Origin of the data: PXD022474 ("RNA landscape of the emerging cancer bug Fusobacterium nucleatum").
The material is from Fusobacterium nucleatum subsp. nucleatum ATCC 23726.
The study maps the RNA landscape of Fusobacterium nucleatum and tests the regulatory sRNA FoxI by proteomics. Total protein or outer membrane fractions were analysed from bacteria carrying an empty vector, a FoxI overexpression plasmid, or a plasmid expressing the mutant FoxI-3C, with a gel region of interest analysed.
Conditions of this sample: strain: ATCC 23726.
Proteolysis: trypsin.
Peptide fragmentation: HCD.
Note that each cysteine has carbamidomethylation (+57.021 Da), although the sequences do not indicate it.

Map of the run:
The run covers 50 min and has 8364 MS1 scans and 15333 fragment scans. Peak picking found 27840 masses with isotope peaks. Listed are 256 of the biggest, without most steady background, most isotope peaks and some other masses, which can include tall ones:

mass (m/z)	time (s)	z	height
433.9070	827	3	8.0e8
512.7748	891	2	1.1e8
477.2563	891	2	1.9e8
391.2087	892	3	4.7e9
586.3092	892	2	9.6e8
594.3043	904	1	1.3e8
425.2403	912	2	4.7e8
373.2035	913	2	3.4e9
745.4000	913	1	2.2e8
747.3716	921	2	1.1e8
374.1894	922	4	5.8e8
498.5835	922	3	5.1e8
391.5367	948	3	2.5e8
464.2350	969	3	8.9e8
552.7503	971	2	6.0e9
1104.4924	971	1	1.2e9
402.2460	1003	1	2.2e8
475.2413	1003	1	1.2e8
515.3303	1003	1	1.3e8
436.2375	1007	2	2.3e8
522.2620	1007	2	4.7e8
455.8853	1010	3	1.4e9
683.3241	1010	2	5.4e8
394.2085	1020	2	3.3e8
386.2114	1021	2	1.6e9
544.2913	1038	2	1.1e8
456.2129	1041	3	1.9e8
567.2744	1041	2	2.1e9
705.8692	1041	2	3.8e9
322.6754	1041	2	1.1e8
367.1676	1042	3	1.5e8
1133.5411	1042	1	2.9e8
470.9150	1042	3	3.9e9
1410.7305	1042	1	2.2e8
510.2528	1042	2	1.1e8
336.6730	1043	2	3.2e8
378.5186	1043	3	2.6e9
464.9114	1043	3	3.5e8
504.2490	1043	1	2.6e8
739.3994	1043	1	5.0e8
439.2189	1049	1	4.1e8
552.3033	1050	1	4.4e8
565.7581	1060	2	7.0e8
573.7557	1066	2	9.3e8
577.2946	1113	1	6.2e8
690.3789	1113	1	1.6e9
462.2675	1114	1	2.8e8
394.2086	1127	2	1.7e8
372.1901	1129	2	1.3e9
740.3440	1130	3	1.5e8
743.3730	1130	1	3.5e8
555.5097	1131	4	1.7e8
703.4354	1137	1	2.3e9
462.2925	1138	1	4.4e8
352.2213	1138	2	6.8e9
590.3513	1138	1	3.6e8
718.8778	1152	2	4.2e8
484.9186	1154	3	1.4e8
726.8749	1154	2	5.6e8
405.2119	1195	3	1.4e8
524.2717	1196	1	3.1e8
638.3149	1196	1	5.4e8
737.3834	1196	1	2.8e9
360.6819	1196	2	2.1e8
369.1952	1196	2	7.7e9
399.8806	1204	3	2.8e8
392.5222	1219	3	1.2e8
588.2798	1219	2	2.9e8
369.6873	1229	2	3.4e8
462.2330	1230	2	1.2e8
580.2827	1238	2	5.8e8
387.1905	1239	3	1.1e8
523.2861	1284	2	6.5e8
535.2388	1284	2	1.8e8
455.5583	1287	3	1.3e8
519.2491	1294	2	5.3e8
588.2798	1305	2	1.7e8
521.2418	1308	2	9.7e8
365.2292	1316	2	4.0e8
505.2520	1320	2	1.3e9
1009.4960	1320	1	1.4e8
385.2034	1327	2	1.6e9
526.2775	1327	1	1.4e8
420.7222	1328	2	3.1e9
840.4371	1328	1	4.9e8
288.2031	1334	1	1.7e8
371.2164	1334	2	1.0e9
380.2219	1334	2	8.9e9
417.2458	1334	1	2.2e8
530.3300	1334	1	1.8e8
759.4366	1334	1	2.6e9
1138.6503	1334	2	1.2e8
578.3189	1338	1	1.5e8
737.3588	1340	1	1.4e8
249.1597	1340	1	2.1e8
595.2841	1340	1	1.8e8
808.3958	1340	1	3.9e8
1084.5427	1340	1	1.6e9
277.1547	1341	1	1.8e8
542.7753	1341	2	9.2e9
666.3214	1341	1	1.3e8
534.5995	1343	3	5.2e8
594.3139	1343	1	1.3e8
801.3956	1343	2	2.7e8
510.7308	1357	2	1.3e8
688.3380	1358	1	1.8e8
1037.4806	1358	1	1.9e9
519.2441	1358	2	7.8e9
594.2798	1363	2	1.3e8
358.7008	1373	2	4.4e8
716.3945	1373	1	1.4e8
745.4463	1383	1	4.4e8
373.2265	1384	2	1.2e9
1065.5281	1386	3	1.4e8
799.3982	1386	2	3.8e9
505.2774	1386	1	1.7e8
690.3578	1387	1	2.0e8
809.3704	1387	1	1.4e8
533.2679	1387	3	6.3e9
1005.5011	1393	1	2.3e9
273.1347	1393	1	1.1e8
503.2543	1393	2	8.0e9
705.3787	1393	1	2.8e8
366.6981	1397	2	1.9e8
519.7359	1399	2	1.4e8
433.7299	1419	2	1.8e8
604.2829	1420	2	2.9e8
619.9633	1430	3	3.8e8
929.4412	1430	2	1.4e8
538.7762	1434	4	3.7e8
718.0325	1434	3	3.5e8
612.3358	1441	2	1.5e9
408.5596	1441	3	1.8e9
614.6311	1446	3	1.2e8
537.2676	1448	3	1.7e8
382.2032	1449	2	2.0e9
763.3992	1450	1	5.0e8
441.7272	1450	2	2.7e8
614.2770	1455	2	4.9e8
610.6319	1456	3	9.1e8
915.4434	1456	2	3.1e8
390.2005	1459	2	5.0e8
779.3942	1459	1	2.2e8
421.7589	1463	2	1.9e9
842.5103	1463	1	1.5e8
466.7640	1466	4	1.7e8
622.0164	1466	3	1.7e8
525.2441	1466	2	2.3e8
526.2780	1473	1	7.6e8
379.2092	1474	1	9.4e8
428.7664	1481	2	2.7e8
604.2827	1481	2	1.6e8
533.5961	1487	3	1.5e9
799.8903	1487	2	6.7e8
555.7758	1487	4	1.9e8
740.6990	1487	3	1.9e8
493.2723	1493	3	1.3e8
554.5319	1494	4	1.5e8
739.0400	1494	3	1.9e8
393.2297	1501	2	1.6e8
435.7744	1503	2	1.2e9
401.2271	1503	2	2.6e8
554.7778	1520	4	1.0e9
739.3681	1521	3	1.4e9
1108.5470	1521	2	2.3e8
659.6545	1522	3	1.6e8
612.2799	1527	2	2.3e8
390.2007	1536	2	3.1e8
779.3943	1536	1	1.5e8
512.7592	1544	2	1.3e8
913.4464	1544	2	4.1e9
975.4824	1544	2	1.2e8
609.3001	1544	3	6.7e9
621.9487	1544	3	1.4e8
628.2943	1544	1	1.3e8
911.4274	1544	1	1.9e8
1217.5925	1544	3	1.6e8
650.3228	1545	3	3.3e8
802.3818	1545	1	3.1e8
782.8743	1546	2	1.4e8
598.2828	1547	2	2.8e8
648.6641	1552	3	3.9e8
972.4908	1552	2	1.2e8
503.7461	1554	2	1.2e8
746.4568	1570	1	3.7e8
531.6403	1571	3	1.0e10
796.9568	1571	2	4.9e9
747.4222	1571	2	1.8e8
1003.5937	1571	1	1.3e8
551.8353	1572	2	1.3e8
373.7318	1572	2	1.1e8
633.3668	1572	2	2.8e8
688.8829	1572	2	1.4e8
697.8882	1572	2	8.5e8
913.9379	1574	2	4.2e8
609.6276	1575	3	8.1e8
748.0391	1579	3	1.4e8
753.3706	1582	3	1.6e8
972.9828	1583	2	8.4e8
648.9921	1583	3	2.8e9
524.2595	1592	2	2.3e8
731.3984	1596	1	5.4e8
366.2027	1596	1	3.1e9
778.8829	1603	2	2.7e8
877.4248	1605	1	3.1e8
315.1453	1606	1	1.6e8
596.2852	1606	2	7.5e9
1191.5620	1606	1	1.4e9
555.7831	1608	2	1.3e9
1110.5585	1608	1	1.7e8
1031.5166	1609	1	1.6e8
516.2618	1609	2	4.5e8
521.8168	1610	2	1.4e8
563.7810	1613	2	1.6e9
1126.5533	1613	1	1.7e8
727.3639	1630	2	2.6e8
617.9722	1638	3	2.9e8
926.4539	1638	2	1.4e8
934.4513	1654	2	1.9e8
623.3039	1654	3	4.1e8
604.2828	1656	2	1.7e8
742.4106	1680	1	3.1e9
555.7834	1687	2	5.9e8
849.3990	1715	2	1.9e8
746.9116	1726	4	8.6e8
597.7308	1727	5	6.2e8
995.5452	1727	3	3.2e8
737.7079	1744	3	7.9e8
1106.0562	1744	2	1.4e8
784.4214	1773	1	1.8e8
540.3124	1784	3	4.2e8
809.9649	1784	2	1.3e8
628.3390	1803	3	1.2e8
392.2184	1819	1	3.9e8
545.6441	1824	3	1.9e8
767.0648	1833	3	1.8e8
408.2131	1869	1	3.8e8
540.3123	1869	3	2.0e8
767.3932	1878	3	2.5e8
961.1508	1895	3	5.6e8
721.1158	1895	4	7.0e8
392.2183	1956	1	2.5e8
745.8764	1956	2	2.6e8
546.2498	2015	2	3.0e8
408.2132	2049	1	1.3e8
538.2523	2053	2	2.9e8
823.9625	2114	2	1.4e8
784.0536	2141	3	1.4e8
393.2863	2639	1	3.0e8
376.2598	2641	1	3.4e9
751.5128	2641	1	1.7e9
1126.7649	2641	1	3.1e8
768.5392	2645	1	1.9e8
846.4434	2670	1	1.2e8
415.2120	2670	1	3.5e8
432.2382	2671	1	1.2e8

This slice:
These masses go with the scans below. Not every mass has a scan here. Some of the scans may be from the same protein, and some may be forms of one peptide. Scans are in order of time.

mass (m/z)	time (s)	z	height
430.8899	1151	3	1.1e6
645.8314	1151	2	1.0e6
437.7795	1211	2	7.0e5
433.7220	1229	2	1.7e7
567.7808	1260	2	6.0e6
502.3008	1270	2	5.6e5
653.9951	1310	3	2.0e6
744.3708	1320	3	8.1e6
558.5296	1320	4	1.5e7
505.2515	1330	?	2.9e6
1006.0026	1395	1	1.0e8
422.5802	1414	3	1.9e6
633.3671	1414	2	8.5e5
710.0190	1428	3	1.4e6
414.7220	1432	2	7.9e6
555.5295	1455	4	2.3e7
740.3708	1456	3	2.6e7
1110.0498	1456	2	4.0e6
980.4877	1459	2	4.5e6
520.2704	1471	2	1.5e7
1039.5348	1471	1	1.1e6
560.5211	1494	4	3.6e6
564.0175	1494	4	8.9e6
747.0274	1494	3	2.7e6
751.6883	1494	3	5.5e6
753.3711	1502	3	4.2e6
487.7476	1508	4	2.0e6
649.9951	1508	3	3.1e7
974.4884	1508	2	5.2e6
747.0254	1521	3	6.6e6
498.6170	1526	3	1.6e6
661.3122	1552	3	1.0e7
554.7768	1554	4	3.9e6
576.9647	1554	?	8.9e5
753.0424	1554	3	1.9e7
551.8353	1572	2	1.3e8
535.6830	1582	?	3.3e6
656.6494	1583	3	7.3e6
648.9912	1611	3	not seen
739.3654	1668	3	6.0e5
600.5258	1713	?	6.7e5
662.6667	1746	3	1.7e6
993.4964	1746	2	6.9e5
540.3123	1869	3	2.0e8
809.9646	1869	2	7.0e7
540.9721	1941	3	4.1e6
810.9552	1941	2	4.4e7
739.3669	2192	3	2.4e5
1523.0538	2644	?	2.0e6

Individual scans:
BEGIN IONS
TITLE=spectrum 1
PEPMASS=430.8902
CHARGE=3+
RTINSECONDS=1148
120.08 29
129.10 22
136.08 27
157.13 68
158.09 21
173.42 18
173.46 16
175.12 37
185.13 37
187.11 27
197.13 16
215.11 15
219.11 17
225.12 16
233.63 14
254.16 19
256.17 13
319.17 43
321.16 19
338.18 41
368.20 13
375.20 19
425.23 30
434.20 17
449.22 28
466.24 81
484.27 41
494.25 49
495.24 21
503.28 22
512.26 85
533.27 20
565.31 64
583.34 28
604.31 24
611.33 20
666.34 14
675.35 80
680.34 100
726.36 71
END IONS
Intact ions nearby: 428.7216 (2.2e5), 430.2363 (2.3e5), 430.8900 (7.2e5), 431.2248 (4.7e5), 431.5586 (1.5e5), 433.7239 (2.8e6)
Best candidate: RPNGSVDVQYR
ID confidence: firm
Peak annotations: 136.08 (immonium Y) | 158.09 (y1-NH3) | 175.12 (y1) | 187.11 (int(SV)) | 215.11 (int(VD)) | 254.16 (b2) | 321.16 (y2-NH3) | 338.18 (y2) | 368.20 (b3) | 425.23 (b4) | 449.22 (y3-NH3) | 466.24 (y3) | 484.27 (a5) | 494.25 (b5-H2O) | 512.26 (b5) | 565.31 (y4) | 583.34 (a6) | 611.33 (b6) | 680.34 (y5) | 726.36 (b7)

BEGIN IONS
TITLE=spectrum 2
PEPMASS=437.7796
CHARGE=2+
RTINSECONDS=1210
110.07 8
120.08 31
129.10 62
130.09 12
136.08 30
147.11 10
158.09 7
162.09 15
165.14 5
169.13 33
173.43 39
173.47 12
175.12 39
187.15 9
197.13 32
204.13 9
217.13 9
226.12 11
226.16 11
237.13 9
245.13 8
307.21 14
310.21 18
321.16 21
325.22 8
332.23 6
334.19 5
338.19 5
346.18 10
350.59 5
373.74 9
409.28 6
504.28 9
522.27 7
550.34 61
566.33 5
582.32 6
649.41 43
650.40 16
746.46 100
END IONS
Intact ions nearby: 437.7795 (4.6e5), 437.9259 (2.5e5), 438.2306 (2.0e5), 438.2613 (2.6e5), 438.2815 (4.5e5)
Best candidate: KPVIVYR
ID confidence: firm
Peak annotations: 136.08 (immonium Y) | 158.09 (y1-NH3) | 169.13 (int(PV-CO)) | 175.12 (y1) | 197.13 (int(PV)) | 226.16 (b2) | 307.21 (b3-H2O) | 310.21 (int(PVI)) | 321.16 (y2-NH3) | 325.22 (b3) | 338.19 (y2) | 373.74 (y6++) | 550.34 (y4) | 649.41 (y5) | 746.46 (y6)

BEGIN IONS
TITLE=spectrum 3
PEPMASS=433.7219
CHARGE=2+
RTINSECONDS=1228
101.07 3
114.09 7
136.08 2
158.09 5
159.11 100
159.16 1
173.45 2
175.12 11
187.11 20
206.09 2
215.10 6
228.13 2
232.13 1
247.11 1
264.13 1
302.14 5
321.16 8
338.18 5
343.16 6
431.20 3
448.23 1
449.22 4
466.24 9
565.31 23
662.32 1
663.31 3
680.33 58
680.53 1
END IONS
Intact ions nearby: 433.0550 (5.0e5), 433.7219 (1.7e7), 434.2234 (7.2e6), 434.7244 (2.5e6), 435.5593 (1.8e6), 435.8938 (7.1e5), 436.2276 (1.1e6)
Compared with scan 1, the neutral mass is about 424.22 Da lighter. Shared peaks include that scan's y1, y2, y3, y4 and y5. Moved by the same mass: that scan's b6 to 187.11 (b2 here), b7 to 302.14 (b3 here).
Best candidate: SVDVQYR
ID confidence: firm
Peak annotations: 101.07 (immonium Q) | 136.08 (immonium Y) | 158.09 (y1-NH3) | 159.11 (a2) | 175.12 (y1) | 187.11 (b2) | 215.10 (int(VD)) | 228.13 (int(VQ)) | 302.14 (b3) | 321.16 (y2-NH3) | 338.18 (y2) | 343.16 (int(DVQ)) | 448.23 (y3-H2O) | 449.22 (y3-NH3) | 466.24 (y3) | 565.31 (y4) | 662.32 (y5-H2O) | 663.31 (y5-NH3) | 680.33 (y5)

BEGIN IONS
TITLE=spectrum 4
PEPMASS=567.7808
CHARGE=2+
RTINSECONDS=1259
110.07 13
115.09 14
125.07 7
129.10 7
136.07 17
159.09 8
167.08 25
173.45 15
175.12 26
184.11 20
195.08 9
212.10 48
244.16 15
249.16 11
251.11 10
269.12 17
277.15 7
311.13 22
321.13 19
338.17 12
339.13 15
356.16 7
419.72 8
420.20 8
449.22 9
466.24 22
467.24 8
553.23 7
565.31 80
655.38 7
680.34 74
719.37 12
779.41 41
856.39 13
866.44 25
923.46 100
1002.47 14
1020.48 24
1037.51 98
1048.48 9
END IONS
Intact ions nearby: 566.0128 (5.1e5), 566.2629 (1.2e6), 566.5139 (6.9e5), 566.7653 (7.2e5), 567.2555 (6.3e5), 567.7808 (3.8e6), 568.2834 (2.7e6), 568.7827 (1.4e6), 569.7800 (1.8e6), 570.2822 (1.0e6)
Relative to scan 1, the neutral mass is about 156.10 Da lighter. The peaks in common include that scan's y1, y3, y4 and y5. Moved by the same mass: scan 1's b3 to 212.10 (b2 here), b4 to 269.12 (b3 here), b5 to 356.16 (b4 here).
Best candidate: PNGSVDVQYR
ID confidence: firm
Peak annotations: 136.07 (immonium Y) | 175.12 (y1) | 184.11 (a2) | 195.08 (b2-NH3) | 212.10 (b2) | 269.12 (b3) | 339.13 (b4-NH3) | 356.16 (b4) | 449.22 (y3-NH3) | 466.24 (y3) | 553.23 (b6-NH3) | 565.31 (y4) | 680.34 (y5) | 779.41 (y6) | 866.44 (y7) | 923.46 (y8) | 1020.48 (y9-NH3) | 1037.51 (y9)

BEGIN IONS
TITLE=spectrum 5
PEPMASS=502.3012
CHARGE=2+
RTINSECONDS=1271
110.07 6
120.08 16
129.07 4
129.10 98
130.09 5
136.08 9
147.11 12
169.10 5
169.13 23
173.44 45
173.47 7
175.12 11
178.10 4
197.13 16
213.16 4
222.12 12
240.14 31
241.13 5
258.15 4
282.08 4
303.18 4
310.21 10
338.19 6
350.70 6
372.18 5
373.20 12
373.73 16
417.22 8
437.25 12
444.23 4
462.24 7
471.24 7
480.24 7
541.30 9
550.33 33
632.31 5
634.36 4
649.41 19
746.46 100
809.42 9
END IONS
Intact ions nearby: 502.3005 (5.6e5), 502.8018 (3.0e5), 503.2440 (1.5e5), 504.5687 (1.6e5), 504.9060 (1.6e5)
Relative to scan 2, the neutral mass is about 129.04 Da heavier. Shared peaks include scan 2's y1, y2, y4, y5, y6 and y6++.
Best candidate: EKPVIVYR
ID confidence: firm
Peak annotations: 136.08 (immonium Y) | 175.12 (y1) | 240.14 (b2-H2O) | 258.15 (b2) | 310.21 (int(PVI)) | 338.19 (y2) | 373.73 (y6++) | 437.25 (y3) | 550.33 (y4) | 649.41 (y5) | 746.46 (y6)

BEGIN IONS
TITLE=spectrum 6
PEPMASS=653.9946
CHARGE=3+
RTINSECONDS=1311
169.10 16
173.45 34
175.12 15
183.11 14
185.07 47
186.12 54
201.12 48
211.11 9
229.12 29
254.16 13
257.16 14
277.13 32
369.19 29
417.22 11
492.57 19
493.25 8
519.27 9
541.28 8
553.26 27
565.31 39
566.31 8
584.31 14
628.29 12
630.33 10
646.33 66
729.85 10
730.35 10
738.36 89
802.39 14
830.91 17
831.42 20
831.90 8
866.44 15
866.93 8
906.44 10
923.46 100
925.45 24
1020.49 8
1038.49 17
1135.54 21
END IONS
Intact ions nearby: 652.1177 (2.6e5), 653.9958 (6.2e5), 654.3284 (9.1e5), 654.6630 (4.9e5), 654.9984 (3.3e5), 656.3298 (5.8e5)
Best candidate: EVAPAW(ox)RPNGSVDVQYR
ID confidence: speculative
Peak annotations: 169.10 (int(AP)) | 175.12 (y1) | 201.12 (a2) | 211.11 (b2-H2O) | 229.12 (b2) | 254.16 (int(RP)) | 519.27 (b9++) | 565.31 (y4) | 738.36 (y12-NH3++) | 830.91 (y14++) | 831.42 (y14++ M+1) | 866.44 (y7) | 906.44 (b8-NH3) | 923.46 (b8) | 1020.49 (b9-NH3)

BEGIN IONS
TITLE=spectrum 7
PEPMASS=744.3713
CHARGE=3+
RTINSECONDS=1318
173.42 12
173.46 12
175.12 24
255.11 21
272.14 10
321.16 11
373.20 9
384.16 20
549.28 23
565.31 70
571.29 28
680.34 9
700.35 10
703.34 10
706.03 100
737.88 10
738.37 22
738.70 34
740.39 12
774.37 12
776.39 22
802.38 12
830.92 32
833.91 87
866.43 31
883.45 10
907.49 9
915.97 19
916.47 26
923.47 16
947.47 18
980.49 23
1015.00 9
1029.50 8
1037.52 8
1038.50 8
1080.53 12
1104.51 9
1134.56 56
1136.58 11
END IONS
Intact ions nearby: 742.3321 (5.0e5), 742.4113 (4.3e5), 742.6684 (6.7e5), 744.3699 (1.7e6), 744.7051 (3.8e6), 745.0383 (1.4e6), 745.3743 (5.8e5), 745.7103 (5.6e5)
Against scan 1, this peptide measures about 940.44 Da heavier. Recurring here: scan 1's y1, y4 and y5.
Best candidate: DREVAPAW(ox)RPNGSVDVQYR
ID confidence: fair
Lower-ranked matches: DREVAP(ox)AWRPNGSVDVQYR - speculative
Too few site-determining ions to place the modification firmly.
Peak annotations (first sequence): 175.12 (y1) | 255.11 (b2-NH3) | 272.14 (b2) | 321.16 (y2-NH3) | 384.16 (b3-NH3) | 549.28 (b9++) | 565.31 (y4) | 571.29 (b5) | 680.34 (y5) | 706.03 (y18+++) | 737.88 (y12-H2O++) | 738.37 (p-H2O+++) | 738.70 (p-NH3+++) | 776.39 (b14++) | 830.92 (y14++) | 833.91 (b15++) | 866.43 (y7) | 883.45 (b16++) | 915.97 (y16++) | 916.47 (y16++ M+1) | 923.47 (y8) | 947.47 (b17++) | 980.49 (y17++) | 1037.52 (y9) | 1080.53 (b9-NH3) | 1134.56 (y10)

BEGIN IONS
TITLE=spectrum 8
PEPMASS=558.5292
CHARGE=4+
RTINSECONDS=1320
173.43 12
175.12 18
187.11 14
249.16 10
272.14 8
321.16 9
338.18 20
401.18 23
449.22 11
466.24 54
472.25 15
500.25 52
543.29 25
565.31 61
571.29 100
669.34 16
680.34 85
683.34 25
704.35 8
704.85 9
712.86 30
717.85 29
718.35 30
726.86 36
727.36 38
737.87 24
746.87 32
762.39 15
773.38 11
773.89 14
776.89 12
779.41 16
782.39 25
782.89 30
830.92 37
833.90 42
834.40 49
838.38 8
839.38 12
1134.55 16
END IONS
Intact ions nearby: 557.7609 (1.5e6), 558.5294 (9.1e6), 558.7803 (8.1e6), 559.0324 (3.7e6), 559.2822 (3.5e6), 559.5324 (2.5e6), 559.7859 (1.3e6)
Compared with scan 1, the neutral mass is about 940.44 Da heavier. Recurring here: that scan's y1, y2, y3, y4 and y5.
Best candidate: DREVAPAW(ox)RPNGSVDVQYR
ID confidence: fair
Peak annotations: 175.12 (y1) | 187.11 (int(SV)) | 321.16 (y2-NH3) | 338.18 (y2) | 401.18 (b3) | 449.22 (y3-NH3) | 466.24 (y3) | 472.25 (a4) | 500.25 (b4) | 543.29 (a5) | 565.31 (y4) | 571.29 (b5) | 680.34 (y5) | 683.34 (b12++) | 717.85 (b13-H2O++) | 718.35 (b13-H2O++ M+1) | 726.86 (b13++) | 727.36 (b13++ M+1) | 737.87 (y12-H2O++) | 746.87 (y12++) | 773.38 (y13-H2O++) | 773.89 (y13-H2O++ M+1) | 779.41 (y6) | 782.39 (y13++) | 782.89 (y13++ M+1) | 830.92 (y14++) | 833.90 (b15++) | 834.40 (b15++ M+1) | 1134.55 (y10)

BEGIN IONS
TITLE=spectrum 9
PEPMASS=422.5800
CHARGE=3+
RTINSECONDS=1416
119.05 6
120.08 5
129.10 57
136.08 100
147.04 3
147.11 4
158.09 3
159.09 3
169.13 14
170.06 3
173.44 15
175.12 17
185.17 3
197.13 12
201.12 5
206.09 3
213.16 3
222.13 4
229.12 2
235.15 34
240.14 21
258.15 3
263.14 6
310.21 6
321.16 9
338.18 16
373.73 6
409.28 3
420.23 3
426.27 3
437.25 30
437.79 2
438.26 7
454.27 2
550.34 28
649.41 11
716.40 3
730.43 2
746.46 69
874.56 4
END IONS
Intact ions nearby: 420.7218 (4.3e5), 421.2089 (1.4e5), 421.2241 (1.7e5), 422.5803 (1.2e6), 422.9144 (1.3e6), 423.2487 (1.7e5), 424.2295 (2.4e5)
Compared with scan 5, this peptide measures about 262.13 Da heavier. The peaks in common include scan 5's y1, y2, y3, y4, y5, y6 and y6++.
Best candidate: YVEKPVIVYR
ID confidence: firm
Peak annotations: 136.08 (immonium Y) | 158.09 (y1-NH3) | 169.13 (int(PV-CO)) | 175.12 (y1) | 185.17 (int(VI-CO)) | 197.13 (int(PV)) | 201.12 (int(VE-CO)) | 213.16 (int(VI)) | 229.12 (int(VE)) | 235.15 (a2) | 240.14 (int(EK-H2O)) | 258.15 (int(EK)) | 263.14 (b2) | 310.21 (int(PVI)) | 321.16 (y2-NH3) | 338.18 (y2) | 373.73 (y6++) | 409.28 (int(PVIV)) | 437.25 (y3) | 437.79 (y7++) | 454.27 (int(VEKP)) | 550.34 (y4) | 649.41 (y5) | 716.40 (b6) | 746.46 (y6) | 874.56 (y7)

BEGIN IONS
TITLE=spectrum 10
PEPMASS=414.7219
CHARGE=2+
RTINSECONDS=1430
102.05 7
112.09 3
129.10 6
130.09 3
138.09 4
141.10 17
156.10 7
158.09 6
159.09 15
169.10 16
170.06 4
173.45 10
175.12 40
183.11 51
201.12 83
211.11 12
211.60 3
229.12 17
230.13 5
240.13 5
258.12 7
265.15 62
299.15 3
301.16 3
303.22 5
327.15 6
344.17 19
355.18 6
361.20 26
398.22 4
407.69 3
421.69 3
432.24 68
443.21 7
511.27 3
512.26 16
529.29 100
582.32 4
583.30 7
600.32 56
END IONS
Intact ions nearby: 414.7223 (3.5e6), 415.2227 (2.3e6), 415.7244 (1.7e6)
Best candidate: EVAPAWR
ID confidence: firm
Peak annotations: 102.05 (a1) | 112.09 (immonium R-NH3) | 141.10 (int(AP-CO)) | 158.09 (y1-NH3) | 159.09 (immonium W) | 169.10 (int(AP)) | 175.12 (y1) | 201.12 (a2) | 211.11 (b2-H2O) | 229.12 (b2) | 240.13 (int(APA)) | 258.12 (int(AW)) | 265.15 (y4++) | 344.17 (y2-NH3) | 355.18 (int(PAW)) | 361.20 (y2) | 432.24 (y3) | 511.27 (y4-H2O) | 512.26 (y4-NH3) | 529.29 (y4) | 583.30 (y5-NH3) | 600.32 (y5)

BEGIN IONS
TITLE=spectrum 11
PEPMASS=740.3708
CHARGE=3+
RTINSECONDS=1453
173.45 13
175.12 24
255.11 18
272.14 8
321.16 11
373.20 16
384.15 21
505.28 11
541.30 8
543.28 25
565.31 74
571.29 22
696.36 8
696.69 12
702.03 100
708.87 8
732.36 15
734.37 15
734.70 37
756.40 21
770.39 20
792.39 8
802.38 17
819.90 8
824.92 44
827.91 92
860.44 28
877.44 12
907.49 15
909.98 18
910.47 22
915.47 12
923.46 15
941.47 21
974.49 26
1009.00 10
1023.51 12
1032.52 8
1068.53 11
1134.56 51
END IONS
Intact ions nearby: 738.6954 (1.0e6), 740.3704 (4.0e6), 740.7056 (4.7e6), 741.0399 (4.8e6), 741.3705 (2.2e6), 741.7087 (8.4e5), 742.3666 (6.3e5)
Compared with scan 4, the neutral mass is about 1084.54 Da heavier. Recurring here: scan 4's y1, y4 and y8.
Best candidate: DREVAPAW(kyn)RPNGSVDVQYR
ID confidence: good
Peak annotations: 175.12 (y1) | 255.11 (b2-NH3) | 272.14 (b2) | 321.16 (y2-NH3) | 384.15 (b3-NH3) | 543.28 (b9++) | 565.31 (y4) | 571.29 (b5) | 702.03 (y18+++) | 732.36 (y12-NH3++) | 734.37 (p-H2O+++) | 734.70 (p-NH3+++) | 770.39 (b14++) | 824.92 (y14++) | 827.91 (b15++) | 860.44 (y15++) | 877.44 (b16++) | 909.98 (y16++) | 923.46 (y8) | 941.47 (b17++) | 974.49 (y17++) | 1068.53 (b9-NH3) | 1134.56 (y10)

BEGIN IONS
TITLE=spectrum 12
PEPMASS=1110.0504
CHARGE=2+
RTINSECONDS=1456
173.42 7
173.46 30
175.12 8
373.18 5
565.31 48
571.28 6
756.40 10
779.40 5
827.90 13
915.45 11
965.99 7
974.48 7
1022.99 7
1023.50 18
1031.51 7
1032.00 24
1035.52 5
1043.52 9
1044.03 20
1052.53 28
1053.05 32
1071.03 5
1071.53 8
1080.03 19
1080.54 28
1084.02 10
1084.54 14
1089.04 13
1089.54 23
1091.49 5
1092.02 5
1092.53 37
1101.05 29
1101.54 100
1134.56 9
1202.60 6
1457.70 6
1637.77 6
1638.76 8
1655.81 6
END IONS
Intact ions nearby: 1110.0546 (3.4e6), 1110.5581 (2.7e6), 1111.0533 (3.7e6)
Best candidate: DREVAPAW(kyn)RPNGSVDVQYR
ID confidence: speculative
Peak annotations: 175.12 (y1) | 565.31 (y4) | 571.28 (b5) | 779.40 (y6) | 827.90 (b15++) | 965.99 (y17-NH3++) | 974.48 (y17++) | 1022.99 (b18++) | 1043.52 (y18-H2O++) | 1044.03 (y18-NH3++) | 1052.53 (y18++) | 1101.05 (p-H2O++) | 1101.54 (p-NH3++) | 1134.56 (y10) | 1637.77 (b15-NH3) | 1638.76 (b15-NH3 M+1)

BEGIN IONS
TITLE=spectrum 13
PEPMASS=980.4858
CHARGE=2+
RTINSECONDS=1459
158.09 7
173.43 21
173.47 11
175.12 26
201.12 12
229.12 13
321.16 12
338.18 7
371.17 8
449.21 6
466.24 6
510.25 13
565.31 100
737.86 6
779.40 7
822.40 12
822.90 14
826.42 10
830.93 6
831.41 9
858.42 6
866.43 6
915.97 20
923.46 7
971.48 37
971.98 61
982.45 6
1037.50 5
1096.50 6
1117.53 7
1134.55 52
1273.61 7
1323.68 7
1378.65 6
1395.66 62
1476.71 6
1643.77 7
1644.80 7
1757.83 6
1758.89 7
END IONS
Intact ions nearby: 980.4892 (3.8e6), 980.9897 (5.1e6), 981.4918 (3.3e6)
Relative to scan 1, this peptide measures about 669.31 Da heavier. Recurring here: scan 1's y1, y2, y3 and y4. Shifted by that mass: that scan's b2 to 923.46 (b8 here), b3 to 1037.50 (b9 here), b7 to 1395.66 (b13 here).
Best candidate: EVAPAW(ox)RPNGSVDVQYR
ID confidence: fair
Lower-ranked matches: EVAP(ox)AWRPNGSVDVQYR - speculative
Too few site-determining ions to place the modification firmly.
Peak annotations (first sequence): 158.09 (y1-NH3) | 175.12 (y1) | 201.12 (a2) | 229.12 (b2) | 321.16 (y2-NH3) | 338.18 (y2) | 371.17 (int(PAW(ox))) | 449.21 (y3-NH3) | 466.24 (y3) | 510.25 (y9-H2O++) | 565.31 (y4) | 737.86 (y12-H2O++) | 779.40 (y6) | 822.40 (y14-NH3++) | 822.90 (y14-NH3++ M+1) | 826.42 (b7) | 866.43 (y7) | 915.97 (y16++) | 923.46 (b8) | 971.48 (p-H2O++) | 971.98 (p-NH3++) | 1037.50 (b9) | 1117.53 (y10-NH3) | 1134.55 (y10) | 1273.61 (y11-NH3) | 1378.65 (b13-NH3) | 1395.66 (b13) | 1476.71 (b14-H2O) | 1643.77 (y14-NH3)

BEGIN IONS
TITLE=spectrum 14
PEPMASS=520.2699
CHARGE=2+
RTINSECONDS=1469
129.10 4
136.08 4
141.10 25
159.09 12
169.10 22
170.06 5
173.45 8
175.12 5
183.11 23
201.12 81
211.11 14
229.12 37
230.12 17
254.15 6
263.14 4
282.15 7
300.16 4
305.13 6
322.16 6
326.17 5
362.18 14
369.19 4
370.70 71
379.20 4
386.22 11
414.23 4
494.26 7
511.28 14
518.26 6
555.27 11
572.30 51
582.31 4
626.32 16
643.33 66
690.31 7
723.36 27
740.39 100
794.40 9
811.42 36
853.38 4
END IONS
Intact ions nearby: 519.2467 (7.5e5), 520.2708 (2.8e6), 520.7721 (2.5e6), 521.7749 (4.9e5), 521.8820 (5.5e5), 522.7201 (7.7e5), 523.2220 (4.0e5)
Against scan 10, this peptide measures about 211.10 Da heavier. Shared peaks include scan 10's b2. Moved by the same mass, divided by the ion's charge: scan 10's y1 to 386.22 (y3 here), y2 to 572.30 (y4 here), y3 to 643.33 (y5 here), y4 to 740.39 (y6 here), y4++ to 370.70 (y6++ here).
Best candidate: EVAPAWRPN
ID confidence: firm
Peak annotations: 141.10 (int(AP-CO)) | 159.09 (immonium W) | 169.10 (int(AP)) | 201.12 (a2) | 211.11 (b2-H2O) | 229.12 (b2) | 230.12 (y2) | 282.15 (b3-H2O) | 300.16 (b3) | 362.18 (y6-NH3++) | 369.19 (y3-NH3) | 370.70 (y6++) | 379.20 (b4-H2O) | 386.22 (y3) | 414.23 (int(AWR)) | 511.28 (int(PAWR)) | 555.27 (y4-NH3) | 572.30 (y4) | 643.33 (y5) | 723.36 (y6-NH3) | 740.39 (y6) | 794.40 (y7-NH3) | 811.42 (y7)

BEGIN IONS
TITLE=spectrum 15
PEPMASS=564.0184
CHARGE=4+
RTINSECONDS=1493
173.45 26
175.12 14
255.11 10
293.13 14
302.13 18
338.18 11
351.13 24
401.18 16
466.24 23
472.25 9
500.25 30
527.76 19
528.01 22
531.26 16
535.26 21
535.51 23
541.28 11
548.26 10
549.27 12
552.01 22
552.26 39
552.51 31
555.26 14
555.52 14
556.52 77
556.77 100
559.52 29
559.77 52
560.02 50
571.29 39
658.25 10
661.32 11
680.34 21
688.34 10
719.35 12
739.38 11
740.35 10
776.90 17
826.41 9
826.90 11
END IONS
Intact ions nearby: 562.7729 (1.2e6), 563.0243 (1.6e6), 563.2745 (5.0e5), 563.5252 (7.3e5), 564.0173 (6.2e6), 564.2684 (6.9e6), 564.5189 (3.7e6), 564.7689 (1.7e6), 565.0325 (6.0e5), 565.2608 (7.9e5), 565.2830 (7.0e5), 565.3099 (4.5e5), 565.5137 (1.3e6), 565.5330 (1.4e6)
Against scan 1, the neutral mass is about 962.40 Da heavier. The peaks in common include scan 1's y1, y2 and y3.
Best candidate: DREVAPAWRPNGSVDVQYR with a calcium ion in place of two protons (+37.947 Da); the site is not settled
ID confidence: good
Peak annotations: 175.12 (y1) | 255.11 (b2-NH3) | 338.18 (y2) | 351.13 (y5-NH3++) | 401.18 (b3) | 466.24 (y3) | 472.25 (a4) | 500.25 (b4) | 535.26 (y18++++) | 535.51 (y18++++ M+1) | 541.28 (b9++) | 559.52 (p-H2O++++) | 559.77 (p-NH3++++) | 560.02 (p-NH3++++ M+1) | 571.29 (b5) | 661.32 (y17+++) | 739.38 (b7)

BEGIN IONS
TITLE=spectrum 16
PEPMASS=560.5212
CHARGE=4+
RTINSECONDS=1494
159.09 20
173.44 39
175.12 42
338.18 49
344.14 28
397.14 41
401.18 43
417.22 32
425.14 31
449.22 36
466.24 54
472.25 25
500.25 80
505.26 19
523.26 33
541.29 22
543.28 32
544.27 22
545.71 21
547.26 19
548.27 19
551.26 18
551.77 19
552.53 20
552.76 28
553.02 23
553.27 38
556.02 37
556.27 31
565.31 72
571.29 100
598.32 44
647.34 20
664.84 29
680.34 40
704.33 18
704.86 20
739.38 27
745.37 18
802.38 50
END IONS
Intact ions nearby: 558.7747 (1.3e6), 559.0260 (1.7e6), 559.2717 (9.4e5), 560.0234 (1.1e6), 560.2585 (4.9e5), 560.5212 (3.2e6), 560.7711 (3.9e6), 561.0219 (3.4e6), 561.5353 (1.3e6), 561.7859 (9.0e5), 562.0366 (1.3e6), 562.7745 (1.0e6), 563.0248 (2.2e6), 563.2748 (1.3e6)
Against scan 15, this peptide measures about 13.99 Da lighter. The peaks in common include that scan's b3, b4, b5, b7, b9++, y1, y2 and y3.
Best candidate: DREVAPAWRPNGSVDVQYR with an aluminium ion in place of three protons (+23.958 Da) (unlocalised)
ID confidence: good
Peak annotations: 159.09 (immonium W) | 175.12 (y1) | 338.18 (y2) | 344.14 (y5-NH3++) | 401.18 (b3) | 449.22 (y3-NH3) | 466.24 (y3) | 472.25 (a4) | 500.25 (b4) | 541.29 (b9++) | 556.02 (p-H2O++++) | 556.27 (p-NH3++++) | 565.31 (y4) | 571.29 (b5) | 739.38 (b7)

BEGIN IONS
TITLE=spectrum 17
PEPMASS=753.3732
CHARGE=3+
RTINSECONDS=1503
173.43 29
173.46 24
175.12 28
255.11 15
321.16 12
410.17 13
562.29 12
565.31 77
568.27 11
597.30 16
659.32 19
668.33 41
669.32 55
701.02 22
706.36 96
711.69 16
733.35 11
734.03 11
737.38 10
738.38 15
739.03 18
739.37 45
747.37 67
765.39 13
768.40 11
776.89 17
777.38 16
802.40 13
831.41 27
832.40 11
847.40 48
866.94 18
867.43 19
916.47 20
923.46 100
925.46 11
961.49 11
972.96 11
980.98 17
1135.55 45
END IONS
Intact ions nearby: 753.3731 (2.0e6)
Best candidate: unknown

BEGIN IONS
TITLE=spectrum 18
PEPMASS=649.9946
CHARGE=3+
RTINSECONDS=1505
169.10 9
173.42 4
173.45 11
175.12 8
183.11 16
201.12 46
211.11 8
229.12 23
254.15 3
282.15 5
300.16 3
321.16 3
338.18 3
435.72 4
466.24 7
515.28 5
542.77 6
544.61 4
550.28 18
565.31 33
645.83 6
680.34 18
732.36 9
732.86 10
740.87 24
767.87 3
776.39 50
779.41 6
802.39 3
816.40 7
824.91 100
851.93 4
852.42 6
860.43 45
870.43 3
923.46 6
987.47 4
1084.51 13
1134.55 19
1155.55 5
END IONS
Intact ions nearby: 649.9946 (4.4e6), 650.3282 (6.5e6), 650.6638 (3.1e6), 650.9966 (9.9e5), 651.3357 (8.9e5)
Against scan 11, this peptide measures about 271.13 Da lighter. Shared peaks include that scan's y1, y4, y8, y10, y14++ and y15++. Moved by the same mass: that scan's b5 to 300.16 (b3 here).
Best candidate: EVAPAW(kyn)RPNGSVDVQYR
ID confidence: good
Peak annotations: 169.10 (int(AP)) | 175.12 (y1) | 201.12 (a2) | 211.11 (b2-H2O) | 229.12 (b2) | 282.15 (b3-H2O) | 300.16 (b3) | 321.16 (y2-NH3) | 338.18 (y2) | 466.24 (y3) | 515.28 (int(PAW(kyn)R)) | 550.28 (y14+++) | 565.31 (y4) | 645.83 (y11++) | 680.34 (y5) | 732.36 (y12-NH3++) | 732.86 (b14-H2O++) | 740.87 (y12++) | 767.87 (y13-NH3++) | 776.39 (y13++) | 779.41 (y6) | 816.40 (y14-NH3++) | 824.91 (y14++) | 851.93 (y15-NH3++) | 860.43 (y15++) | 923.46 (y8) | 1134.55 (y10)

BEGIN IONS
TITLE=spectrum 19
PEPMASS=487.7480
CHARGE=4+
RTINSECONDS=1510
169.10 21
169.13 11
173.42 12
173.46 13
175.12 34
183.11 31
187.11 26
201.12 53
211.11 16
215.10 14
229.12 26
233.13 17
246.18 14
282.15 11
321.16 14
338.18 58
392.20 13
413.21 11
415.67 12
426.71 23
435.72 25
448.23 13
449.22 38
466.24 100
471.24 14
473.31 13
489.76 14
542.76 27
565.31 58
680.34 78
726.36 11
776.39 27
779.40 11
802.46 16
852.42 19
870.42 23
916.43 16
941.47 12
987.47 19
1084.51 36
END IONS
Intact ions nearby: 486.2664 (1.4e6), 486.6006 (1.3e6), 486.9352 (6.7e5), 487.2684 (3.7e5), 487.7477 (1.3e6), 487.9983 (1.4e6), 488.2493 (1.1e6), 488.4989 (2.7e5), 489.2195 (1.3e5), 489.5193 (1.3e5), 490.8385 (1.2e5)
Same neutral mass and time as scan 18, whose b2, y2, y3, y4, y5, y6 and y13++ are here too. So it is probably the same peptide, although on its own this scan gives no match.
Best candidate: no peptide assigned

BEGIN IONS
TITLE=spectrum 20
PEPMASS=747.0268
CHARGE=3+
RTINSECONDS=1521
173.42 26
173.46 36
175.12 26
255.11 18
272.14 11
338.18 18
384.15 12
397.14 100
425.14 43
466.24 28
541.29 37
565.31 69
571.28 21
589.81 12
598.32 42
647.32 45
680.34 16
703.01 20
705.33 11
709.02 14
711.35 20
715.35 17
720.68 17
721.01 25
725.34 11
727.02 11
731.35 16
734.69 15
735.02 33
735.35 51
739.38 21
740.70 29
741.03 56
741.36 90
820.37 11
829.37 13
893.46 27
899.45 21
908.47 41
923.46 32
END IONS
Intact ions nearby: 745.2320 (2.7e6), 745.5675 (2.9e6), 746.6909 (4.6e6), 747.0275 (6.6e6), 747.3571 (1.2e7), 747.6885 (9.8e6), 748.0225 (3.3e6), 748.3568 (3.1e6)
Best candidate: none found

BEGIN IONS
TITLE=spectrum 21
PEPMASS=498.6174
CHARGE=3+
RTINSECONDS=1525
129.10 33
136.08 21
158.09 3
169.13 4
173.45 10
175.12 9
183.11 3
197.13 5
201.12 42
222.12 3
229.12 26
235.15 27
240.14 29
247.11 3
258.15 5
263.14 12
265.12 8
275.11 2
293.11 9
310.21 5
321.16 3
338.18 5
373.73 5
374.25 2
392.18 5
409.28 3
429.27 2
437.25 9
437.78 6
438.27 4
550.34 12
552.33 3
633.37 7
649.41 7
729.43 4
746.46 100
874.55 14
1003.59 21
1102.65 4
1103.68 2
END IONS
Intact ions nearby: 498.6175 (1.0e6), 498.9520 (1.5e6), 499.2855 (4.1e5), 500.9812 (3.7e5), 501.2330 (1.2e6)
Compared with scan 9, this peptide measures about 228.11 Da heavier. The peaks in common include scan 9's y2, y3, y4, y5, y6, y6++, y7 and y7++.
Best candidate: VEYVEKPVIVYR
ID confidence: firm
Peak annotations: 136.08 (immonium Y) | 158.09 (y1-NH3) | 169.13 (int(PV-CO)) | 175.12 (y1) | 197.13 (int(PV)) | 201.12 (a2) | 229.12 (b2) | 235.15 (int(YV-CO)) | 240.14 (int(EK-H2O)) | 258.15 (int(EK)) | 263.14 (int(YV)) | 265.12 (int(EY-CO)) | 275.11 (int(EY-H2O)) | 293.11 (int(EY)) | 310.21 (int(PVI)) | 321.16 (y2-NH3) | 338.18 (y2) | 373.73 (y6++) | 392.18 (b3) | 409.28 (int(PVIV)) | 429.27 (y7-NH3++) | 437.25 (y3) | 437.78 (y7++) | 550.34 (y4) | 633.37 (y10++) | 649.41 (y5) | 729.43 (y6-NH3) | 746.46 (y6) | 874.55 (y7) | 1003.59 (y8) | 1102.65 (y9)

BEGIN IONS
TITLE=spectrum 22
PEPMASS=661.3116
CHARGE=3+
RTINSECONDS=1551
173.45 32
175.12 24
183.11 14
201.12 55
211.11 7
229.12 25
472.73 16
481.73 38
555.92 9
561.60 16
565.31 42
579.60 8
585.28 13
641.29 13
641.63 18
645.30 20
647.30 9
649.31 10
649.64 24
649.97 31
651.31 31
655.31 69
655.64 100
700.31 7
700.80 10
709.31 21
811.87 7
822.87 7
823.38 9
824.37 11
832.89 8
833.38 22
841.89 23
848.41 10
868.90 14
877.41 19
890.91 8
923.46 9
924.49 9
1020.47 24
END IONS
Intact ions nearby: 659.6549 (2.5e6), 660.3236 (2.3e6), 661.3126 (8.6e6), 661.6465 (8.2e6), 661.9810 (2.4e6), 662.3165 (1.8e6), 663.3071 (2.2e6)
Best candidate: no confident match

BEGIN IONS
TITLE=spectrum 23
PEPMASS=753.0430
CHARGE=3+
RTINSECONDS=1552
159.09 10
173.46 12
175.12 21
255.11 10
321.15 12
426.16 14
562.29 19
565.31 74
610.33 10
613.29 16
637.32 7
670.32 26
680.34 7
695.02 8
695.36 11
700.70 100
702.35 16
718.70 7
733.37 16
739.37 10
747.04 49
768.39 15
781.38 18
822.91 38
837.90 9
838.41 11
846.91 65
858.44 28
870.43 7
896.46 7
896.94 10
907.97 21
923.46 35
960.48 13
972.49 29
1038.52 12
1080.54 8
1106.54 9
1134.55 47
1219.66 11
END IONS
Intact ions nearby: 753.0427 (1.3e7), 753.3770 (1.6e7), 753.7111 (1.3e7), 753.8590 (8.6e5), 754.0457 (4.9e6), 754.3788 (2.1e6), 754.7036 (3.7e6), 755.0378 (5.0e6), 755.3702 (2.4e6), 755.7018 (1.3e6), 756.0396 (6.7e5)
Compared with scan 11, this peptide measures about 38.02 Da heavier. Shared peaks include that scan's y1, y4, y8 and y10. Moved by the same mass, divided by the ion's charge: that scan's b9++ to 562.29, b15++ to 846.91, b17++ to 960.48.
Best candidate: (ac)-DREVAPAWRPNGSVDVQYR
ID confidence: tentative
Peak annotations: 159.09 (immonium W) | 175.12 (y1) | 321.15 (y2-NH3) | 426.16 (b3-NH3) | 562.29 (b9++) | 565.31 (y4) | 613.29 (b5) | 637.32 (y11-NH3++) | 680.34 (y5) | 700.70 (y18+++) | 747.04 (p-H2O+++) | 781.38 (b7) | 822.91 (y14++) | 837.90 (b15-H2O++) | 838.41 (b15-H2O++ M+1) | 846.91 (b15++) | 858.44 (y15++) | 907.97 (y16++) | 923.46 (y8) | 960.48 (b17++) | 972.49 (y17++) | 1106.54 (b9-NH3) | 1134.55 (y10)

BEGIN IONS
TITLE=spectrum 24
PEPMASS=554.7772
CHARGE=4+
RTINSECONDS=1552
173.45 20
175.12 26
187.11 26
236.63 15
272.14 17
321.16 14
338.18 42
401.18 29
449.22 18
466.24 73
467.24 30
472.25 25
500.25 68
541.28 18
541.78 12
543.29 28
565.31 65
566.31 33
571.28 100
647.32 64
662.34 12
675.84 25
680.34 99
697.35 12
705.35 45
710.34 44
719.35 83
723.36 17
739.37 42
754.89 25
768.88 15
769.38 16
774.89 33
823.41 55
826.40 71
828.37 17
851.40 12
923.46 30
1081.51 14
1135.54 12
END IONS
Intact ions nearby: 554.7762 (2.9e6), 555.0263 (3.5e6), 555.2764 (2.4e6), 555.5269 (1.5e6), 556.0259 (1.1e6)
Compared with scan 11, this peptide measures about 3.01 Da lighter. Shared peaks include scan 11's b5, y1, y4 and y8. Moved by the same mass, divided by the ion's charge: that scan's b14++ to 768.88, b15++ to 826.40, y14++ to 823.41.
Best candidate: DREVAPAWRPN(deam)GSVDVQYR
ID confidence: good
Peak annotations: 175.12 (y1) | 187.11 (int(SV)) | 321.16 (y2-NH3) | 338.18 (y2) | 401.18 (b3) | 449.22 (y3-NH3) | 466.24 (y3) | 472.25 (a4) | 500.25 (b4) | 541.28 (b9++) | 543.29 (a5) | 565.31 (y4) | 571.28 (b5) | 647.32 (b11++) | 675.84 (b12++) | 680.34 (y5) | 710.34 (b13-H2O++) | 719.35 (b13++) | 723.36 (int(PAWRPN(deam))) | 739.37 (b7) | 768.88 (b14++) | 769.38 (b14++ M+1) | 774.89 (y13++) | 823.41 (y14++) | 826.40 (b15++) | 923.46 (y8) | 1135.54 (y10)

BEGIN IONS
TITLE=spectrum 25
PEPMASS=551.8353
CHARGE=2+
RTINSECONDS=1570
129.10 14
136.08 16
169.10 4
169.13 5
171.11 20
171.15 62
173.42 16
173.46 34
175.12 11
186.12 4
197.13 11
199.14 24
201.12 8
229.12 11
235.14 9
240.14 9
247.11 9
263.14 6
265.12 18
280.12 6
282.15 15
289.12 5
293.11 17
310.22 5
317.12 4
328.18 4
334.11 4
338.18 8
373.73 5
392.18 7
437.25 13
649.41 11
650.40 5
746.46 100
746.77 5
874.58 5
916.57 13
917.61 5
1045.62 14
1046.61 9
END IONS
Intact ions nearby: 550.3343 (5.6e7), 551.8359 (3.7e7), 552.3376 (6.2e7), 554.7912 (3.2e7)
Relative to scan 5, the neutral mass is about 99.07 Da heavier. Recurring here: that scan's y1, y2, y3, y5, y6 and y6++.
Best candidate: VEKPVIVYR
ID confidence: firm
Peak annotations: 136.08 (immonium Y) | 175.12 (y1) | 201.12 (a2) | 229.12 (b2) | 310.22 (int(PVI)) | 338.18 (y2) | 373.73 (y6++) | 437.25 (y3) | 649.41 (y5) | 746.46 (y6)

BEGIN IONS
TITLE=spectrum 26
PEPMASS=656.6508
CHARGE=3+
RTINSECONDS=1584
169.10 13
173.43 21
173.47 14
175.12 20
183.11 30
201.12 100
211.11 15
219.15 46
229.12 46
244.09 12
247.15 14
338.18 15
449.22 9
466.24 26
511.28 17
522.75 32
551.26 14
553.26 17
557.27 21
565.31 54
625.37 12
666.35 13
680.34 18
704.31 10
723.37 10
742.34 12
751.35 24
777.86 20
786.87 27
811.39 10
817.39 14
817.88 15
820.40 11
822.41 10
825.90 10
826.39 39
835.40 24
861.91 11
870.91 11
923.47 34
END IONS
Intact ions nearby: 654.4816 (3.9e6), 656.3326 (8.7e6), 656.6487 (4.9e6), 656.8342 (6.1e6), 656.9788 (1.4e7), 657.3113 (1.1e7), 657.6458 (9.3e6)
Best candidate: unidentified

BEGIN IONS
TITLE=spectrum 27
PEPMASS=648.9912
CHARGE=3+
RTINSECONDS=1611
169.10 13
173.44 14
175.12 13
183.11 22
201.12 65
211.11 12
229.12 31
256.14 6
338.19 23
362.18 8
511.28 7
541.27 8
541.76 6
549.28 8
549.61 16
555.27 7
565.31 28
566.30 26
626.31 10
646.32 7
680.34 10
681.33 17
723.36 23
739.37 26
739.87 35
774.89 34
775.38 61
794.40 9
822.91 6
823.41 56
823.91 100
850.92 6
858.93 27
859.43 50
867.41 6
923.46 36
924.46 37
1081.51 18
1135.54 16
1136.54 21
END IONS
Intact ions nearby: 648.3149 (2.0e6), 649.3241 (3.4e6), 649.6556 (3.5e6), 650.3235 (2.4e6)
Compared with scan 24, this peptide measures about 271.13 Da lighter. Shared peaks include that scan's y1, y2, y4, y5, y8, y10, y13++ and y14++. Moved by the same mass: scan 24's b4 to 229.12 (b2 here).
Best candidate: EVAPAWRPN(deam)GSVDVQYR
ID confidence: good
Peak annotations: 169.10 (int(AP)) | 175.12 (y1) | 201.12 (a2) | 211.11 (b2-H2O) | 229.12 (b2) | 338.19 (y2) | 511.28 (int(PAWR)) | 549.28 (y14+++) | 555.27 (int(WRPN(deam))) | 565.31 (y4) | 646.32 (y11++) | 680.34 (y5) | 723.36 (int(PAWRPN(deam))) | 739.37 (y12++) | 774.89 (y13++) | 775.38 (y13++ M+1) | 823.41 (y14++) | 823.91 (y14++ M+1) | 858.93 (y15++) | 859.43 (y15++ M+1) | 923.46 (y8) | 1135.54 (y10) | 1136.54 (y10 M+1)

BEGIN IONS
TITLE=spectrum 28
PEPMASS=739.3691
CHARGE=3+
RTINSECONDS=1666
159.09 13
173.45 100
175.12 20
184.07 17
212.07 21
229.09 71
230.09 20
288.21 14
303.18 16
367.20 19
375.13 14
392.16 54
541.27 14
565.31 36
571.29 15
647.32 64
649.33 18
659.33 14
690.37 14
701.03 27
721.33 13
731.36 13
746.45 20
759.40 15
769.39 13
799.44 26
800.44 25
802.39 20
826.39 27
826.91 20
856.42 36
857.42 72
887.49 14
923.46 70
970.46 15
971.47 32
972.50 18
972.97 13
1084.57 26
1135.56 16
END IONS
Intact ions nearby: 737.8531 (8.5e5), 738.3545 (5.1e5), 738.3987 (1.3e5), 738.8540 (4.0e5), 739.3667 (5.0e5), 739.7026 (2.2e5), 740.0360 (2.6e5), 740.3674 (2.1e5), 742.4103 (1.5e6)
Best candidate: DREVAPAWRPN(deam)GSVDVQYR
ID confidence: speculative
Peak annotations: 159.09 (immonium W) | 175.12 (y1) | 565.31 (y4) | 647.32 (b11++) | 701.03 (y18+++) | 826.39 (b15++) | 923.46 (y8) | 972.97 (y17++)

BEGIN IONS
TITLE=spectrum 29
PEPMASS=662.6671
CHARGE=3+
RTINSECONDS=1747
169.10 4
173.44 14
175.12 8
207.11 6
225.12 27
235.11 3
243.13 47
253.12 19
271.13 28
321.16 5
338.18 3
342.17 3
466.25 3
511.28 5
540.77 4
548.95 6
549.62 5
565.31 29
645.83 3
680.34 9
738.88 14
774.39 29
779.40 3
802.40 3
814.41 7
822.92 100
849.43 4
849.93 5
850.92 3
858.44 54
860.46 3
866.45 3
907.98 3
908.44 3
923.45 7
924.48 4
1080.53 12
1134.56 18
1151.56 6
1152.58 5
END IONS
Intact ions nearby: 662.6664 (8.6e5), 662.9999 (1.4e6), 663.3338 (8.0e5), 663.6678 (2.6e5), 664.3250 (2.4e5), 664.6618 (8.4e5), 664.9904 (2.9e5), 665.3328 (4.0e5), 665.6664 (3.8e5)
Compared with scan 18, this peptide measures about 38.02 Da heavier. Recurring here: that scan's y2, y3, y4, y5, y6, y8, y10 and y11++.
Best candidate: (ac)-EVAPAWRPNGSVDVQYR
ID confidence: good
Peak annotations: 169.10 (int(AP)) | 175.12 (y1) | 243.13 (a2) | 253.12 (b2-H2O) | 271.13 (b2) | 321.16 (y2-NH3) | 338.18 (y2) | 342.17 (b3) | 466.25 (y3) | 511.28 (int(PAWR)) | 548.95 (y14+++) | 565.31 (y4) | 645.83 (y11++) | 680.34 (y5) | 738.88 (y12++) | 774.39 (y13++) | 779.40 (y6) | 814.41 (y14-NH3++) | 822.92 (y14++) | 849.43 (y15-H2O++) | 849.93 (y15-NH3++) | 858.44 (y15++) | 866.45 (y7) | 907.98 (y16++) | 923.45 (y8) | 1134.56 (y10)

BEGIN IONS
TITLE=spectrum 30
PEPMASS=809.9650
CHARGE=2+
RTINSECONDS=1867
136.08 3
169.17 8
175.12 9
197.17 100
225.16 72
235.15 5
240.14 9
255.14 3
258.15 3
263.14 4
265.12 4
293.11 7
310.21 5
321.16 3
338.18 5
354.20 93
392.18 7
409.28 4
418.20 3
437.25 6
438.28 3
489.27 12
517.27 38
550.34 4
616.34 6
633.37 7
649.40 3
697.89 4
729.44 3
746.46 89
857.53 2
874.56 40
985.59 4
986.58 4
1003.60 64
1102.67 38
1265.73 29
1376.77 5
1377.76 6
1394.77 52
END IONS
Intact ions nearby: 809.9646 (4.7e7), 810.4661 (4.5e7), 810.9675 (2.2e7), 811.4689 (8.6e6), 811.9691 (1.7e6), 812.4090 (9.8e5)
Relative to scan 21, the neutral mass is about 125.09 Da heavier. Shared peaks include scan 21's y3, y4, y5, y6, y7, y8, y9 and y10++. Shifted by that mass: that scan's b2 to 354.20 (b3 here), b3 to 517.27 (b4 here).
Best candidate: (+26)-VVEYVEKPVIVYR
ID confidence: good
Peak annotations: 136.08 (immonium Y) | 175.12 (y1) | 197.17 (a2) | 225.16 (b2) | 235.15 (int(YV-CO)) | 240.14 (int(EK-H2O)) | 258.15 (int(EK)) | 263.14 (int(YV)) | 265.12 (int(EY-CO)) | 293.11 (int(EY)) | 310.21 (int(PVI)) | 321.16 (y2-NH3) | 338.18 (y2) | 354.20 (b3) | 392.18 (int(VEY)) | 409.28 (int(PVIV)) | 437.25 (y3) | 489.27 (a4) | 517.27 (b4) | 550.34 (y4) | 616.34 (b5) | 633.37 (y10++) | 649.40 (y5) | 697.89 (y11++) | 729.44 (y6-NH3) | 746.46 (y6) | 857.53 (y7-NH3) | 874.56 (y7) | 985.59 (y8-H2O) | 986.58 (y8-NH3) | 1003.60 (y8) | 1102.67 (y9) | 1265.73 (y10) | 1376.77 (y11-H2O) | 1377.76 (y11-H2O M+1) | 1394.77 (y11)

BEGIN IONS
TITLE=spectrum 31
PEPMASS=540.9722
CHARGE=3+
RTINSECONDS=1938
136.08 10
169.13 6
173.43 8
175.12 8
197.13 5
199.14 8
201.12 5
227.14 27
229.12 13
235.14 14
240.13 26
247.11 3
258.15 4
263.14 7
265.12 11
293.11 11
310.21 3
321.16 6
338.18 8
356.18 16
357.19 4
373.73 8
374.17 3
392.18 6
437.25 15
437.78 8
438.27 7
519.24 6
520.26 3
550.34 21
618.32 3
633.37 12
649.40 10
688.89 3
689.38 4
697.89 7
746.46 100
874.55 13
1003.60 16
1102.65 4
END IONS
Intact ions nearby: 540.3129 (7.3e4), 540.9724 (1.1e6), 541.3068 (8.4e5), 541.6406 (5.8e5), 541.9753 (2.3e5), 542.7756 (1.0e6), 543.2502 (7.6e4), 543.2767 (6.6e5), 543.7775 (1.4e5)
Compared with scan 30, this peptide measures about 1.98 Da heavier. Shared peaks include scan 30's y4, y5, y6, y7, y8, y9, y10++ and y11++. Moved by the same mass: scan 30's b2 to 227.14, b3 to 356.18, b4 to 519.24, b5 to 618.32.
Best candidate: (fo)-VVEYVEKPVIVYR
ID confidence: good
Peak annotations: 136.08 (immonium Y) | 169.13 (int(PV-CO)) | 175.12 (y1) | 197.13 (int(PV)) | 199.14 (a2) | 201.12 (int(VE-CO)) | 227.14 (b2) | 229.12 (int(VE)) | 235.14 (int(YV-CO)) | 240.13 (int(EK-H2O)) | 258.15 (int(EK)) | 263.14 (int(YV)) | 265.12 (int(EY-CO)) | 293.11 (int(EY)) | 310.21 (int(PVI)) | 321.16 (y2-NH3) | 338.18 (y2) | 356.18 (b3) | 373.73 (y6++) | 392.18 (int(VEY)) | 437.25 (y3) | 437.78 (y7++) | 519.24 (b4) | 550.34 (y4) | 618.32 (b5) | 633.37 (y10++) | 649.40 (y5) | 688.89 (y11-H2O++) | 689.38 (y11-NH3++) | 697.89 (y11++) | 746.46 (y6) | 874.55 (y7) | 1003.60 (y8) | 1102.65 (y9)

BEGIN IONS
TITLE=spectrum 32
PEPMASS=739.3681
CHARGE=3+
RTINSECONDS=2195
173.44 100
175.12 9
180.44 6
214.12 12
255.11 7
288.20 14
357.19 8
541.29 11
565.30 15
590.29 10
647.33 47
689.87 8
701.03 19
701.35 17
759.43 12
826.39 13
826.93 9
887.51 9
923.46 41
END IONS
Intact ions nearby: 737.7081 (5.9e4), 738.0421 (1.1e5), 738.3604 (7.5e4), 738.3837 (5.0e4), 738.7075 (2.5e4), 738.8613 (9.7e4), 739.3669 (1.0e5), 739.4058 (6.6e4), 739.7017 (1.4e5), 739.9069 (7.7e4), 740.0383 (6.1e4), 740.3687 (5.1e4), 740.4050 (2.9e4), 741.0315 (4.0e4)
Best candidate: none found

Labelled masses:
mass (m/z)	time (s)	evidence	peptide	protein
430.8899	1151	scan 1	RPNGSVDVQYR	Major outer membrane protein (D5RCR8)
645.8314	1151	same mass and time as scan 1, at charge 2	RPNGSVDVQYR	Major outer membrane protein (D5RCR8)
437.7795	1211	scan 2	KPVIVYR	Major outer membrane protein (D5RCR8)
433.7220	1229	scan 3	SVDVQYR	Major outer membrane protein (D5RCR8)
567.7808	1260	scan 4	PNGSVDVQYR	Major outer membrane protein (D5RCR8)
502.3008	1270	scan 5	EKPVIVYR	Major outer membrane protein (D5RCR8)
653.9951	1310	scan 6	EVAPAW(ox)RPNGSVDVQYR (only a guess)	Major outer membrane protein (D5RCR8), if the peptide is right
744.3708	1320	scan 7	DREVAPAW(ox)RPNGSVDVQYR (uncertain)	Major outer membrane protein (D5RCR8), if the peptide is right
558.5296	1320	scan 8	DREVAPAW(ox)RPNGSVDVQYR (uncertain)	Major outer membrane protein (D5RCR8), if the peptide is right
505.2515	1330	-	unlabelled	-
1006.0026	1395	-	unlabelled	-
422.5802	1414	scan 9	YVEKPVIVYR	Major outer membrane protein (D5RCR8)
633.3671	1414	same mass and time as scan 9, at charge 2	YVEKPVIVYR	Major outer membrane protein (D5RCR8)
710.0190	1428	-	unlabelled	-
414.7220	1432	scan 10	EVAPAWR	Major outer membrane protein (D5RCR8)
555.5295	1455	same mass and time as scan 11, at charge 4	DREVAPAW(kyn)RPNGSVDVQYR	Major outer membrane protein (D5RCR8)
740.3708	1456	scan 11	DREVAPAW(kyn)RPNGSVDVQYR	Major outer membrane protein (D5RCR8)
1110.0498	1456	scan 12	DREVAPAW(kyn)RPNGSVDVQYR (only a guess)	Major outer membrane protein (D5RCR8), if the peptide is right
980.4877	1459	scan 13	EVAPAW(ox)RPNGSVDVQYR (uncertain)	Major outer membrane protein (D5RCR8), if the peptide is right
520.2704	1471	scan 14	EVAPAWRPN	Major outer membrane protein (D5RCR8)
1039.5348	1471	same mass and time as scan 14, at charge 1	EVAPAWRPN	Major outer membrane protein (D5RCR8)
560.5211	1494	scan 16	DREVAPAWRPNGSVDVQYR with an aluminium ion in place of three protons (+23.958 Da) (unlocalised)	Major outer membrane protein (D5RCR8)
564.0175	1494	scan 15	DREVAPAWRPNGSVDVQYR with a calcium ion in place of two protons (+37.947 Da) (unlocalised)	Major outer membrane protein (D5RCR8)
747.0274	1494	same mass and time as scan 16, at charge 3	DREVAPAWRPNGSVDVQYR and an aluminium ion in place of three protons (+23.958 Da), position not fixed by the fragments	Major outer membrane protein (D5RCR8)
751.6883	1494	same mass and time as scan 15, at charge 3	DREVAPAWRPNGSVDVQYR with a calcium ion in place of two protons (+37.947 Da); the site is not settled	Major outer membrane protein (D5RCR8)
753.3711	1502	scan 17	unlabelled	-
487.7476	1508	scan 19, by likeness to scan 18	EVAPAW(kyn)RPNGSVDVQYR	Major outer membrane protein (D5RCR8)
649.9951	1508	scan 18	EVAPAW(kyn)RPNGSVDVQYR	Major outer membrane protein (D5RCR8)
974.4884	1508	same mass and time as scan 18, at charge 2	EVAPAW(kyn)RPNGSVDVQYR	Major outer membrane protein (D5RCR8)
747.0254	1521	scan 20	unlabelled	-
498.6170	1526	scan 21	VEYVEKPVIVYR	Major outer membrane protein (D5RCR8)
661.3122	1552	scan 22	unlabelled	-
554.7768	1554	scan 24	DREVAPAWRPN(deam)GSVDVQYR	Major outer membrane protein (D5RCR8)
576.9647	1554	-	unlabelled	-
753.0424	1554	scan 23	(ac)-DREVAPAWRPNGSVDVQYR (uncertain)	Major outer membrane protein (D5RCR8), if the peptide is right
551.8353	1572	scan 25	VEKPVIVYR	Major outer membrane protein (D5RCR8)
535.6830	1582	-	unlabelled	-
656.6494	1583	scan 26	unlabelled	-
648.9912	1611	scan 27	EVAPAWRPN(deam)GSVDVQYR	Major outer membrane protein (D5RCR8)
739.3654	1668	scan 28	DREVAPAWRPN(deam)GSVDVQYR (only a guess)	Major outer membrane protein (D5RCR8), if the peptide is right
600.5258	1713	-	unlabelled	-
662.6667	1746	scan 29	(ac)-EVAPAWRPNGSVDVQYR	Major outer membrane protein (D5RCR8)
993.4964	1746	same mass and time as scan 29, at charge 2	(ac)-EVAPAWRPNGSVDVQYR	Major outer membrane protein (D5RCR8)
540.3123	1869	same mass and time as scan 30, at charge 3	(+26)-VVEYVEKPVIVYR	Major outer membrane protein (D5RCR8)
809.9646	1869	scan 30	(+26)-VVEYVEKPVIVYR	Major outer membrane protein (D5RCR8)
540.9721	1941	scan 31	(fo)-VVEYVEKPVIVYR	Major outer membrane protein (D5RCR8)
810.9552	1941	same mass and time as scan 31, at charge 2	(fo)-VVEYVEKPVIVYR	Major outer membrane protein (D5RCR8)
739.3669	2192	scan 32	unlabelled	-
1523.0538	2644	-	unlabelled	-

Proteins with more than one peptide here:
- Scans 1, 2, 3, 4, 5, 9, 10, 11, 14, 15, 16, 18, 21, 24, 25, 27, 29, 30 and 31: 13 peptides of Major outer membrane protein (HMPREF0397_1003, D5RCR8). These scans cover residues 34-65 of its 368 residues. Scans 6, 7, 8, 12, 13, 23 and 28 may belong here too.